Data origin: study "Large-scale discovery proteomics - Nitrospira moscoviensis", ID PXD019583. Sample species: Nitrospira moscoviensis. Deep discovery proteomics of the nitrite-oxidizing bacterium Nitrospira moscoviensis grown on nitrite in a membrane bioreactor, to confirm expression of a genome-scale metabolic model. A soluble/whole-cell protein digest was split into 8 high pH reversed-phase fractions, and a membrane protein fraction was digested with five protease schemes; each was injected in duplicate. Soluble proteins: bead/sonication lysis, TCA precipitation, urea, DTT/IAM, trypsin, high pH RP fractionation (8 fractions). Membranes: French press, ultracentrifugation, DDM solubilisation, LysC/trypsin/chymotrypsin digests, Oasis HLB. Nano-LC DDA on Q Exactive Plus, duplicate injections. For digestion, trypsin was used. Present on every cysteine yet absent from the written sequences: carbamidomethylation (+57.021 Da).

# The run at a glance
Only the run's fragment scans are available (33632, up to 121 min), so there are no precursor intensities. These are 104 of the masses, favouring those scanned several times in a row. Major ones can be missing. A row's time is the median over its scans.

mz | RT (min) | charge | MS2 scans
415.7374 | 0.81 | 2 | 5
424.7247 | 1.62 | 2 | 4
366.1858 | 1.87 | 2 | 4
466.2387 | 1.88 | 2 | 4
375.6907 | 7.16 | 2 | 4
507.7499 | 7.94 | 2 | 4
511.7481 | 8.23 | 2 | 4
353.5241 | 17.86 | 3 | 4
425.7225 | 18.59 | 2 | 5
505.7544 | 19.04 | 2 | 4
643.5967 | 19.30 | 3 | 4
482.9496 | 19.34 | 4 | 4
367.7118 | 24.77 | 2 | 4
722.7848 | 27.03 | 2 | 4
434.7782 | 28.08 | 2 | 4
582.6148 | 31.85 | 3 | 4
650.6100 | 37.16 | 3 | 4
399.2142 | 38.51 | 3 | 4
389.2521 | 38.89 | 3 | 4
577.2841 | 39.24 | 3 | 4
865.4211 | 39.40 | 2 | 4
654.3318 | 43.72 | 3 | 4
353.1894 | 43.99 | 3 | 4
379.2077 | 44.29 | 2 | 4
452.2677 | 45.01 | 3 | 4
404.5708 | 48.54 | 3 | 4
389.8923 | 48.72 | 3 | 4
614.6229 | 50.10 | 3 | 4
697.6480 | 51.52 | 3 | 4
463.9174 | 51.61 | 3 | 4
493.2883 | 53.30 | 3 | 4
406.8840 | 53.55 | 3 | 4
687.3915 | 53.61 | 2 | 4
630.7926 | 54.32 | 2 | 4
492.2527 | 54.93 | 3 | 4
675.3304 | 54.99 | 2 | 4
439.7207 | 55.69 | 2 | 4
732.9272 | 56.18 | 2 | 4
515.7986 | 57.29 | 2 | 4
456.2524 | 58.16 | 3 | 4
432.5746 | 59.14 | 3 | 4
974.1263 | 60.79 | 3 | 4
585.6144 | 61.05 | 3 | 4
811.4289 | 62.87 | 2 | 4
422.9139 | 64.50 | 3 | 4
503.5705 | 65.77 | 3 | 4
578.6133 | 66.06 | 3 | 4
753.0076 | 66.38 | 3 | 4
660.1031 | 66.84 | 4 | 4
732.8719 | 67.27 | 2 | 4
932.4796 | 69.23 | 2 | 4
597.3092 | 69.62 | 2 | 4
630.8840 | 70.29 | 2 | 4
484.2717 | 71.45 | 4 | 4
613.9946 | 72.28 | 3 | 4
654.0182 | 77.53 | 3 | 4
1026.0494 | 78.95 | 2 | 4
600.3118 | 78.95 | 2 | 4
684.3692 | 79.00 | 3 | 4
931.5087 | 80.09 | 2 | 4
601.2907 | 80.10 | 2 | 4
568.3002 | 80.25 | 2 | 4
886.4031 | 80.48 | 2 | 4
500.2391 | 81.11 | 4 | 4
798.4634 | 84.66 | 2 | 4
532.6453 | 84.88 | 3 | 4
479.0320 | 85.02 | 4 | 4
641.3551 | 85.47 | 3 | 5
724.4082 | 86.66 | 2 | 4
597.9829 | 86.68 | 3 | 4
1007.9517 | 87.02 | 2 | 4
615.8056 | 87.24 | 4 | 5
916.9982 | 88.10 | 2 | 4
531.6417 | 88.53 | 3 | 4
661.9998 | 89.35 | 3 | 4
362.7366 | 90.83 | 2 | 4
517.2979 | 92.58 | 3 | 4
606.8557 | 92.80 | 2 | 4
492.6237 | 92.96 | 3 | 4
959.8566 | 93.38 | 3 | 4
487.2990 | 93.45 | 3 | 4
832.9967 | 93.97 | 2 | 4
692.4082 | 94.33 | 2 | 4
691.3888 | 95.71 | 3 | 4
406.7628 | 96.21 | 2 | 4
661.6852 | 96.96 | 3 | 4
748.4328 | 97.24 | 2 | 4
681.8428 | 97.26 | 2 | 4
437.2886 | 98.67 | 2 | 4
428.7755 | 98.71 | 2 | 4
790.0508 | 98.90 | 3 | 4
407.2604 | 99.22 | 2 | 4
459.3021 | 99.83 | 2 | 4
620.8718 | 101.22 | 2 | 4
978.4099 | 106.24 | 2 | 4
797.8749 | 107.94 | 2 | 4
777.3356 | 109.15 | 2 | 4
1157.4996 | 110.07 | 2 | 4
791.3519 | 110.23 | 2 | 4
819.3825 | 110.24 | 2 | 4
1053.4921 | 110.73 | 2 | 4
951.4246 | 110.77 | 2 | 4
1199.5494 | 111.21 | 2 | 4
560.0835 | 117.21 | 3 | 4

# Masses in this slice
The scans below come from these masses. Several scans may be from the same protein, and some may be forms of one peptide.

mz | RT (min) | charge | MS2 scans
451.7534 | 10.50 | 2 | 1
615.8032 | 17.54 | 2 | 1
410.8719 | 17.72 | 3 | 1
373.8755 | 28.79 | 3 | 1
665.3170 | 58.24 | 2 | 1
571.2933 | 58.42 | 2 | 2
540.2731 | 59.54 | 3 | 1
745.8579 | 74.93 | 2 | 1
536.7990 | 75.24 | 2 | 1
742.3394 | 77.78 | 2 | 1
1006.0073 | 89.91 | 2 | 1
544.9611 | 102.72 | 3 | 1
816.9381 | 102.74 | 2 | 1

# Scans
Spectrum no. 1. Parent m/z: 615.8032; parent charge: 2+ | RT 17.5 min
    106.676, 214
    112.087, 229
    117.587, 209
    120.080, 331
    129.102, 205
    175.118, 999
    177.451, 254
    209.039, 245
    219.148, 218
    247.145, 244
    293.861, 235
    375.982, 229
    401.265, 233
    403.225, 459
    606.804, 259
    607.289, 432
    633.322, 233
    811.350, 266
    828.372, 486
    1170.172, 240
Fragment ions: 175.12 is y1, 403.23 is y3, 828.37 is b7, 811.35 is b7-NH3, 606.80 is p-H2O(2+), 607.29 is p-NH3(2+), 112.09 is Imm-R-NH3
Leading candidate: REELANDVER
Est. probability: 0.60
Source protein: Outer membrane protein assembly factor BamA (NITMOv2_3540, A0A0K2GH52), if the peptide is right

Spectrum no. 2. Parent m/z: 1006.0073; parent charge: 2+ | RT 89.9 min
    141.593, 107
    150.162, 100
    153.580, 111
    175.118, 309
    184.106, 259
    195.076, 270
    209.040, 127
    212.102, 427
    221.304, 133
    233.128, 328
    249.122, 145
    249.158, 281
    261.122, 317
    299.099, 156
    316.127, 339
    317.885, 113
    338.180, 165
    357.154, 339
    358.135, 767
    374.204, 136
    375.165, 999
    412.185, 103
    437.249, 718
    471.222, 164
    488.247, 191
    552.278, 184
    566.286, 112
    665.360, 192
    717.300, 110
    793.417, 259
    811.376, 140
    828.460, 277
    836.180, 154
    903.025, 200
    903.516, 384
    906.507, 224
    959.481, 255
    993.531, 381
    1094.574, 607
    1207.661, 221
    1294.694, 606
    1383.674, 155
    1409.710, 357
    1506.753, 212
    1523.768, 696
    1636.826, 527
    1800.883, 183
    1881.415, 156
Fragment ions: 175.12 is y1, 338.18 is y2, 437.25 is y3, 552.28 is y4, 665.36 is y5, 793.42 is y6, 906.51 is y7, 993.53 is y8, 1094.57 is y9, 1207.66 is y10, 1294.69 is y11, 1409.71 is y12, 1523.77 is y13, 1636.83 is y14, 212.10 is b2, 375.17 is b3, 488.25 is b4, 1506.75 is y13-NH3, 195.08 is b2-NH3, 357.15 is b3-H2O, 358.14 is b3-NH3, 471.22 is b4-NH3, 184.11 is a2, 233.13 is internal PY-CO, 261.12 is internal PY, 374.20 is internal PYL
Leading candidate: NPYLNDSLTSLQLDVYR
Est. probability: 0.99
Source protein: Outer membrane protein assembly factor BamA (NITMOv2_3540, A0A0K2GH52)

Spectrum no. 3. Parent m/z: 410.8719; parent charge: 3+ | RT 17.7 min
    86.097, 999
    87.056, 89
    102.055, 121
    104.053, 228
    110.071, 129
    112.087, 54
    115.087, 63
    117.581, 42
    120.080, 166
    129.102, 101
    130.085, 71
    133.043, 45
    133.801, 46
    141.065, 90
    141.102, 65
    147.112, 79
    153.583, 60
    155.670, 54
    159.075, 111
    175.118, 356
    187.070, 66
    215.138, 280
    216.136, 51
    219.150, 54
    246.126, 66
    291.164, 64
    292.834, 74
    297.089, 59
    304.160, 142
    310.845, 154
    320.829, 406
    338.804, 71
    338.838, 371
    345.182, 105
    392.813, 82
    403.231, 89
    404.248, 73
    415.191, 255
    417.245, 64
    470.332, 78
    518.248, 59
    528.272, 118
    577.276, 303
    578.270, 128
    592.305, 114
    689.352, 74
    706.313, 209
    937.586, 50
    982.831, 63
Fragment ions: 175.12 is y1, 304.16 is y2, 403.23 is y3, 518.25 is y4, 415.19 is b3, 528.27 is b4, 86.10 is Imm-L/I, 87.06 is Imm-N, 102.06 is Imm-E, 112.09 is Imm-R-NH3
Leading candidate: REELANDVER
Est. probability: 0.99
Source protein: Outer membrane protein assembly factor BamA (NITMOv2_3540, A0A0K2GH52)

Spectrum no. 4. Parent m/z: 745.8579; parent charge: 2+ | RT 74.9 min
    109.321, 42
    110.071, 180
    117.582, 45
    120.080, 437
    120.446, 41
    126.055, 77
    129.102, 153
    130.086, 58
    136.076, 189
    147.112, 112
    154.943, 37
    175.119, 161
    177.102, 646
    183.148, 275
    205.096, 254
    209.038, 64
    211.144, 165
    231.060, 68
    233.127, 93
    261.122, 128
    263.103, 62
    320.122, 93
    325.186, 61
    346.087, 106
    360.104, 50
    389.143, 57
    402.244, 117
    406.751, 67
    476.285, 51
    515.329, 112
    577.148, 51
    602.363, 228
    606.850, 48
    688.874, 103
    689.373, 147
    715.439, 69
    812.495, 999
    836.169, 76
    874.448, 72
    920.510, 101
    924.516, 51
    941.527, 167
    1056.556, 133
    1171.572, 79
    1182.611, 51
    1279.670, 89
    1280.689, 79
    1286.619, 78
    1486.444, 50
Fragment ions: 175.12 is y1, 402.24 is y3, 515.33 is y4, 602.36 is y5, 715.44 is y6, 812.50 is y7, 406.75 is y7(2+), 941.53 is y8, 1056.56 is y9, 1171.57 is y10, 1286.62 is y11, 205.10 is b2, 320.12 is b3, 924.52 is y8-NH3, 177.10 is a2, 183.15 is internal PL-CO, 211.14 is internal PL, 231.06 is internal DD, 263.10 is internal FD, 346.09 is internal DDD, 360.10 is internal DDE, 120.08 is Imm-F
Leading candidate: GFDDDEPLSLNLR
Est. probability: 0.99
Source protein: Outer membrane protein assembly factor BamA (NITMOv2_3540, A0A0K2GH52)

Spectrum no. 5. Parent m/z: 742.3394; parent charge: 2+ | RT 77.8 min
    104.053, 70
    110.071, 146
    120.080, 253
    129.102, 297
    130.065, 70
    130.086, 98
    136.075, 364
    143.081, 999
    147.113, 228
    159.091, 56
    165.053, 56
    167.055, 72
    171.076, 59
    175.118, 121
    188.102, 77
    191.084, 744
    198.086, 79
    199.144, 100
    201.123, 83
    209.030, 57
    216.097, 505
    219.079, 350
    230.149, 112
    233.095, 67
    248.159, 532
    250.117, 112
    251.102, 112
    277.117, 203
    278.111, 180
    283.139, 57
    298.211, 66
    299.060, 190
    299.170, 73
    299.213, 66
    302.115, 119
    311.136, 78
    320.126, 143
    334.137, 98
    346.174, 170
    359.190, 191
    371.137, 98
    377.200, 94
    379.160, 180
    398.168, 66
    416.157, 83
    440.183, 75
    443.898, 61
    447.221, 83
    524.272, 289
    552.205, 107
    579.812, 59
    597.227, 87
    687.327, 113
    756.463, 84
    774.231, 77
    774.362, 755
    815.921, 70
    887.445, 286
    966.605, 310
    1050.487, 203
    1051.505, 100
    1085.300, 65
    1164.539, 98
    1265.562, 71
Fragment ions: 147.11 is y1, 248.16 is y2, 377.20 is y3, 524.27 is y4, 687.33 is y5, 774.36 is y6, 887.45 is y7, 1164.54 is y9, 219.08 is b2, 320.13 is b3, 597.23 is b5, 129.10 is y1-H2O, 130.09 is y1-NH3, 230.15 is y2-H2O, 359.19 is y3-H2O, 302.12 is b3-H2O, 416.16 is b4-H2O, 191.08 is a2, 188.10 is internal TN-CO, 198.09 is internal TN-H2O, 201.12 is internal IS, 216.10 is internal TN, 233.10 is internal MT, 250.12 is internal NY-CO, 251.10 is internal SY, 277.12 is internal FE, 278.11 is internal NY, 311.14 is internal YF, 379.16 is internal TNY, 398.17 is internal SYF, 440.18 is internal YFE, 104.05 is Imm-M, 120.08 is Imm-F, 136.08 is Imm-Y
Leading candidate: SMTNYISYFETK
Est. probability: 0.99
Source protein: Outer membrane protein assembly factor BamA (NITMOv2_3540, A0A0K2GH52)

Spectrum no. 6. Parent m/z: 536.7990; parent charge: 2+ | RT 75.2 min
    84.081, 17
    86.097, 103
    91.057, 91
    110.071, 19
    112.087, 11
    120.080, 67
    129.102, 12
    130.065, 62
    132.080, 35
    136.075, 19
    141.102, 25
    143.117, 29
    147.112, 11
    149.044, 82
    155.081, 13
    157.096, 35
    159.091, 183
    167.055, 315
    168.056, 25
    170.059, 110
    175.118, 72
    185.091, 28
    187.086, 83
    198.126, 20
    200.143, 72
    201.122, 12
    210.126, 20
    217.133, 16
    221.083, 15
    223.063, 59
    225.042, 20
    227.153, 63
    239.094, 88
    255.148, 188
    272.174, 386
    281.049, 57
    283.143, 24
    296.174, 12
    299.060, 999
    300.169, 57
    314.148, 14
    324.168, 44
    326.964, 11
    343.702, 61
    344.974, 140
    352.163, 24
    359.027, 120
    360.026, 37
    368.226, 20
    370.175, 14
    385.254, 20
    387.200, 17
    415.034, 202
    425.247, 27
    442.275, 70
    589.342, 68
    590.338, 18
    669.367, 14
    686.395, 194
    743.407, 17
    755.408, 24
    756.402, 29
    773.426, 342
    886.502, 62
Fragment ions: 175.12 is y1, 385.25 is y3, 442.28 is y4, 589.34 is y5, 686.40 is y6, 343.70 is y6(2+), 773.43 is y7, 886.50 is y8, 300.17 is b2, 387.20 is b3, 368.23 is y3-NH3, 425.25 is y4-NH3, 669.37 is y6-NH3, 756.40 is y7-NH3, 272.17 is a2, 86.10 is Imm-L/I, 112.09 is Imm-R-NH3, 120.08 is Imm-F, 159.09 is Imm-W
Leading candidate: WISPFGPLR
Est. probability: 0.99
Source protein: Outer membrane protein assembly factor BamA (NITMOv2_3540, A0A0K2GH52)

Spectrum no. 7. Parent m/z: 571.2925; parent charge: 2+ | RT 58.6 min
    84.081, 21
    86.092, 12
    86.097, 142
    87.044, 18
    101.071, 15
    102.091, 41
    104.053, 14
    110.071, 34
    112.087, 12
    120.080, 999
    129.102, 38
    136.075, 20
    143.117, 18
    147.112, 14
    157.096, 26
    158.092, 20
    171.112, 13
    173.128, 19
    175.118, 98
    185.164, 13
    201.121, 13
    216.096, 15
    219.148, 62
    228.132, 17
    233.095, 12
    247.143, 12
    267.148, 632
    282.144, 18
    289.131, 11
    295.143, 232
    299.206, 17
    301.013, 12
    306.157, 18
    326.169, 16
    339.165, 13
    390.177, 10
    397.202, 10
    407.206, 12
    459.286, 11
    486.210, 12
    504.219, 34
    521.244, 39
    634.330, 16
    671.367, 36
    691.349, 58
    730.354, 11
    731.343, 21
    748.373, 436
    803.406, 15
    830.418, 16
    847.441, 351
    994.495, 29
Fragment ions: 175.12 is y1, 306.16 is y2, 407.21 is y3, 521.24 is y4, 634.33 is y5, 691.35 is y6, 748.37 is y7, 847.44 is y8, 295.14 is b2, 158.09 is y1-NH3, 289.13 is y2-NH3, 390.18 is y3-NH3, 504.22 is y4-NH3, 730.35 is y7-H2O, 731.34 is y7-NH3, 830.42 is y8-NH3, 267.15 is a2, 129.10 is internal VG-CO, 143.12 is internal GI-CO, 157.10 is internal VG, 171.11 is internal GI, 216.10 is internal NT, 219.15 is internal FV-CO, 228.13 is internal IN, 233.10 is internal TM, 247.14 is internal FV, 86.10 is Imm-L/I, 104.05 is Imm-M, 112.09 is Imm-R-NH3, 120.08 is Imm-F
Leading candidate: FFVGGINTMR
Est. probability: 0.99
Source protein: Outer membrane protein assembly factor BamA (NITMOv2_3540, A0A0K2GH52)

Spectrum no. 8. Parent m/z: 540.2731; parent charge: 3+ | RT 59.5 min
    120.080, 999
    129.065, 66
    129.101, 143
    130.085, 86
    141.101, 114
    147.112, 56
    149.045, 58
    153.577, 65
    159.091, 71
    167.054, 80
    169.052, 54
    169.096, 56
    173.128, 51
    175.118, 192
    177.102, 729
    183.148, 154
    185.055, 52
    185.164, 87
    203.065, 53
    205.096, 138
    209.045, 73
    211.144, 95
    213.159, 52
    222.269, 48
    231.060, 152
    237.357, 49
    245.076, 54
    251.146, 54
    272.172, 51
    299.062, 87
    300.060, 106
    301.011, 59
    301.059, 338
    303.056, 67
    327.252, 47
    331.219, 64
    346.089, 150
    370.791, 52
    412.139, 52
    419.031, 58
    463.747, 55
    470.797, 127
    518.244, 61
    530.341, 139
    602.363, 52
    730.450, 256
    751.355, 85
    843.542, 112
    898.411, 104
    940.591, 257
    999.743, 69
Compared with scan 4, this peptide measures about 128.10 Da heavier. Recurring here: scan 4's b2. Moved by the same mass, divided by the ion's charge: scan 4's y3 to 530.34 (y4 here), y5 to 730.45 (y6 here), y6 to 843.54 (y7 here), y7 to 940.59 (y8 here), y7(2+) to 470.80 (y8(2+) here).
Fragment ions: 147.11 is y1, 530.34 is y4, 730.45 is y6, 843.54 is y7, 940.59 is y8, 470.80 is y8(2+), 205.10 is b2, 129.10 is y1-H2O, 130.09 is y1-NH3, 177.10 is a2, 183.15 is internal PL-CO, 203.07 is internal DD-CO, 211.14 is internal PL, 231.06 is internal DD, 245.08 is internal DE, 346.09 is internal DDD, 120.08 is Imm-F
Leading candidate: GFDDDEPLSLNLRK
Est. probability: 0.90
Source protein: Outer membrane protein assembly factor BamA (NITMOv2_3540, A0A0K2GH52)

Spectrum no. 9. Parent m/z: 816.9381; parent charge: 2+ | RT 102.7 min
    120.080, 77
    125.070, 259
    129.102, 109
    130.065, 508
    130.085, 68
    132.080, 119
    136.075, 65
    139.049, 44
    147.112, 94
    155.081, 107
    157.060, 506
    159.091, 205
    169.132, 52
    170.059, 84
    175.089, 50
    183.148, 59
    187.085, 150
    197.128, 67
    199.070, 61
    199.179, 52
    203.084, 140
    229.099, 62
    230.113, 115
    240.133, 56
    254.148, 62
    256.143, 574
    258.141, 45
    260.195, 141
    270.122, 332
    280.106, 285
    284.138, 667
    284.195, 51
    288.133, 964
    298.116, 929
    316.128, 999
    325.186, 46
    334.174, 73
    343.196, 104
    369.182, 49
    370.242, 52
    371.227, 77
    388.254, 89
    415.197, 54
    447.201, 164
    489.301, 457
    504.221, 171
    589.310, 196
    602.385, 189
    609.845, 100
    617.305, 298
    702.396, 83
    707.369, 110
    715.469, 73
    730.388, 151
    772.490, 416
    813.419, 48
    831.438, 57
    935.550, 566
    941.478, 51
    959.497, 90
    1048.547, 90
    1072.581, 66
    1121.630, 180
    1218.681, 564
Fragment ions: 147.11 is y1, 260.20 is y2, 388.25 is y3, 489.30 is y4, 602.39 is y5, 715.47 is y6, 772.49 is y7, 935.55 is y8, 1121.63 is y9, 1218.68 is y10, 609.85 is y10(2+), 316.13 is b2, 415.20 is b3, 129.10 is y1-H2O, 130.09 is y1-NH3, 370.24 is y3-H2O, 371.23 is y3-NH3, 298.12 is b2-H2O, 288.13 is a2, 169.13 is internal VP-CO, 197.13 is internal VP, 230.11 is internal TQ, 256.14 is internal PW-CO, 284.14 is internal PW, 284.20 is internal GLI, 325.19 is internal ITQ-H2O, 334.17 is internal YGL, 343.20 is internal ITQ, 447.20 is internal PWY, 504.22 is internal PWYG, 617.31 is internal PWYGL, 730.39 is internal PWYGLI, 136.08 is Imm-Y, 159.09 is Imm-W
Leading candidate: EWVPWYGLITQLK
Est. probability: 0.99
Source protein: Outer membrane protein assembly factor BamA (NITMOv2_3540, A0A0K2GH52)

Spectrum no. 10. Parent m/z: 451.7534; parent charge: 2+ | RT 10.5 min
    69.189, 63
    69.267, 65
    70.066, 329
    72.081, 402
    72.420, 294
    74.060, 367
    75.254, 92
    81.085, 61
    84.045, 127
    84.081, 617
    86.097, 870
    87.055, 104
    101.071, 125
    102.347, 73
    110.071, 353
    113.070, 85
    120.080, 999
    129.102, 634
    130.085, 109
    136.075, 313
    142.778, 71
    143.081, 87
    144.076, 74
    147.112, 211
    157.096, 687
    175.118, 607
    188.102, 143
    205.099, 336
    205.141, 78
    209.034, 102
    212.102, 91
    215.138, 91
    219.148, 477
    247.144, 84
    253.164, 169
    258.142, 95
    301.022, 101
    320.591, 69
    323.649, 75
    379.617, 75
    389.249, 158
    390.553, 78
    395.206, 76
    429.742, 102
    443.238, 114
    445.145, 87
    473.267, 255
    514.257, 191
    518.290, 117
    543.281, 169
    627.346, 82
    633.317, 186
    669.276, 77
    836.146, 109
Fragment ions: 175.12 is y1, 389.25 is y3, 518.29 is y4, 633.32 is y5, 514.26 is b4, 627.35 is b5, 253.16 is b2-NH3, 443.24 is p-NH3(2+), 74.06 is Imm-T, 84.05 is Imm-E-H2O, 86.10 is Imm-L/I
Leading candidate: IRDEITR
Est. probability: 0.99
Source protein: Outer membrane protein assembly factor BamA (NITMOv2_3540, A0A0K2GH52)

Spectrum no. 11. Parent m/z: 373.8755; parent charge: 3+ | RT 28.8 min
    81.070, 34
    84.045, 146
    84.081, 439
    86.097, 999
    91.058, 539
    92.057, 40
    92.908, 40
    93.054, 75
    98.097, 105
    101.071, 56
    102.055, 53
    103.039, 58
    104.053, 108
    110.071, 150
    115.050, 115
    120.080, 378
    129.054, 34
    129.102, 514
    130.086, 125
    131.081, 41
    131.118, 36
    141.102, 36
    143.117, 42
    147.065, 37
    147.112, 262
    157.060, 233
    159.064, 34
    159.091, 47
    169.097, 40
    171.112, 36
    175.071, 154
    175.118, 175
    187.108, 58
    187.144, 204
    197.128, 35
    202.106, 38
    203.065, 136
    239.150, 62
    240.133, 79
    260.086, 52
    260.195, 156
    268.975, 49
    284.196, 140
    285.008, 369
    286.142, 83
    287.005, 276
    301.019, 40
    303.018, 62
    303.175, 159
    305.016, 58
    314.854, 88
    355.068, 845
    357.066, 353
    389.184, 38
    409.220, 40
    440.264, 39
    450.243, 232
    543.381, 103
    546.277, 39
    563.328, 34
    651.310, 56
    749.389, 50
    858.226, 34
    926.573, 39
Fragment ions: 175.12 is y1, 303.18 is y2, 450.24 is y3, 563.33 is y4, 749.39 is y6, 409.22 is b7(2+), 84.05 is Imm-E-H2O, 84.08 is Imm-K-NH3, 86.10 is Imm-L/I, 101.07 is Imm-Q, 102.06 is Imm-E, 120.08 is Imm-F
Leading candidate: IKEGEIFQR
Est. probability: 0.98
Source protein: Outer membrane protein assembly factor BamA (NITMOv2_3540, A0A0K2GH52)

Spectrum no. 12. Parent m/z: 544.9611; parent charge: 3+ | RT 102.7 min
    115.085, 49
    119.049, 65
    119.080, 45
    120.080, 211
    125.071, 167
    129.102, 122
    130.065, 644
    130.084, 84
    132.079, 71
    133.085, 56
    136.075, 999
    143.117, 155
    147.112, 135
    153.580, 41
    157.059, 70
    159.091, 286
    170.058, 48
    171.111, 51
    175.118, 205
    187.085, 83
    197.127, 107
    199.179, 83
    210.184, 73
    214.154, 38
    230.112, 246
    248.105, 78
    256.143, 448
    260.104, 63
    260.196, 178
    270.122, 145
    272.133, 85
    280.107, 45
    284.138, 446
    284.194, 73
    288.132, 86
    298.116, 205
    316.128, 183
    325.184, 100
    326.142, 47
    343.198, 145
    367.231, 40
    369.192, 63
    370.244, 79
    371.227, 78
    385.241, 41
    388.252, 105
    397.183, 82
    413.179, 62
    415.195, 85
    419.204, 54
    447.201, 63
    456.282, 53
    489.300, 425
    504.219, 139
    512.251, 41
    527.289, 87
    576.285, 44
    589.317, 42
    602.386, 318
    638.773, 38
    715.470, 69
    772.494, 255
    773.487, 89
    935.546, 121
Same neutral mass as scan 9, in a different charge state and at about the same time. Shared peaks include scan 9's y1, y2, y3, y4, y5, y6, y7 and y8.
Fragment ions: 147.11 is y1, 260.20 is y2, 388.25 is y3, 489.30 is y4, 602.39 is y5, 715.47 is y6, 772.49 is y7, 935.55 is y8, 316.13 is b2, 415.20 is b3, 512.25 is b4, 129.10 is y1-H2O, 130.08 is y1-NH3, 370.24 is y3-H2O, 371.23 is y3-NH3, 298.12 is b2-H2O, 397.18 is b3-H2O, 288.13 is a2, 143.12 is internal GL-CO, 171.11 is internal GL, 197.13 is internal VP, 230.11 is internal TQ, 256.14 is internal PW-CO, 284.14 is internal PW, 284.19 is internal GLI, 325.18 is internal ITQ-H2O, 343.20 is internal ITQ, 385.24 is internal GLIT, 447.20 is internal PWY, 456.28 is internal LITQ, 504.22 is internal PWYG, 136.08 is Imm-Y, 159.09 is Imm-W
Leading candidate: EWVPWYGLITQLK
Est. probability: 0.99
Source protein: Outer membrane protein assembly factor BamA (NITMOv2_3540, A0A0K2GH52)

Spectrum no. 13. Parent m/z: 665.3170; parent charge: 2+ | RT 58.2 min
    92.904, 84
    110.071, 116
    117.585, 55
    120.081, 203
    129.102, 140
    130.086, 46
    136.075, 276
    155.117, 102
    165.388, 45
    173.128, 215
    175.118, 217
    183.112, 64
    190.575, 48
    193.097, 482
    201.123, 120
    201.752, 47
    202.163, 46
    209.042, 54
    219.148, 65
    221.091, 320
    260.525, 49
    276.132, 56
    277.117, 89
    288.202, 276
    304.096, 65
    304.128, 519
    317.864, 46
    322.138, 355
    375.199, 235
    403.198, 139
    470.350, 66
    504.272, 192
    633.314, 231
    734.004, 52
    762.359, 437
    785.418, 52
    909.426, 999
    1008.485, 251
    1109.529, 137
Fragment ions: 175.12 is y1, 288.20 is y2, 504.27 is y4, 633.31 is y5, 762.36 is y6, 909.43 is y7, 1008.49 is y8, 1109.53 is y9, 221.09 is b2, 322.14 is b3, 304.13 is b3-H2O, 403.20 is b4-H2O, 193.10 is a2, 173.13 is internal TV-CO, 183.11 is internal TV-H2O, 201.12 is internal TV, 277.12 is internal FE, 120.08 is Imm-F, 136.08 is Imm-Y
Leading candidate: GYTVFEESELR
Est. probability: 0.99
Source protein: Outer membrane protein assembly factor BamA (NITMOv2_3540, A0A0K2GH52)

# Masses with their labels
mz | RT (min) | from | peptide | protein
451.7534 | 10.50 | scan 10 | IRDEITR | Outer membrane protein assembly factor BamA (A0A0K2GH52)
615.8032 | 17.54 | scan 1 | REELANDVER (uncertain) | Outer membrane protein assembly factor BamA (A0A0K2GH52), if the peptide is right
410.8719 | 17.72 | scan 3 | REELANDVER | Outer membrane protein assembly factor BamA (A0A0K2GH52)
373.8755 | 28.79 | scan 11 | IKEGEIFQR | Outer membrane protein assembly factor BamA (A0A0K2GH52)
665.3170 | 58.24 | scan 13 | GYTVFEESELR | Outer membrane protein assembly factor BamA (A0A0K2GH52)
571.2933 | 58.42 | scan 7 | FFVGGINTMR | Outer membrane protein assembly factor BamA (A0A0K2GH52)
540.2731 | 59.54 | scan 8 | GFDDDEPLSLNLRK | Outer membrane protein assembly factor BamA (A0A0K2GH52)
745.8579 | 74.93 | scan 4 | GFDDDEPLSLNLR | Outer membrane protein assembly factor BamA (A0A0K2GH52)
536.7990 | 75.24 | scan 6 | WISPFGPLR | Outer membrane protein assembly factor BamA (A0A0K2GH52)
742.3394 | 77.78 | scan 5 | SMTNYISYFETK | Outer membrane protein assembly factor BamA (A0A0K2GH52)
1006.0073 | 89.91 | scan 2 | NPYLNDSLTSLQLDVYR | Outer membrane protein assembly factor BamA (A0A0K2GH52)
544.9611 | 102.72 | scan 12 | EWVPWYGLITQLK | Outer membrane protein assembly factor BamA (A0A0K2GH52)
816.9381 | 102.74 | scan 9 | EWVPWYGLITQLK | Outer membrane protein assembly factor BamA (A0A0K2GH52)

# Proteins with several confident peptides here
- Scans 2, 3, 4, 5, 6, 7, 8, 9, 10, 11, 12 and 13: 11 peptides of Outer membrane protein assembly factor BamA (NITMOv2_3540, A0A0K2GH52). These scans cover residues 220-232, 245-254, 304-314, 319-327, 330-336, 502-530, 665-674, 725-738 and 746-754 of its 780 residues. Scan 1 may belong here too.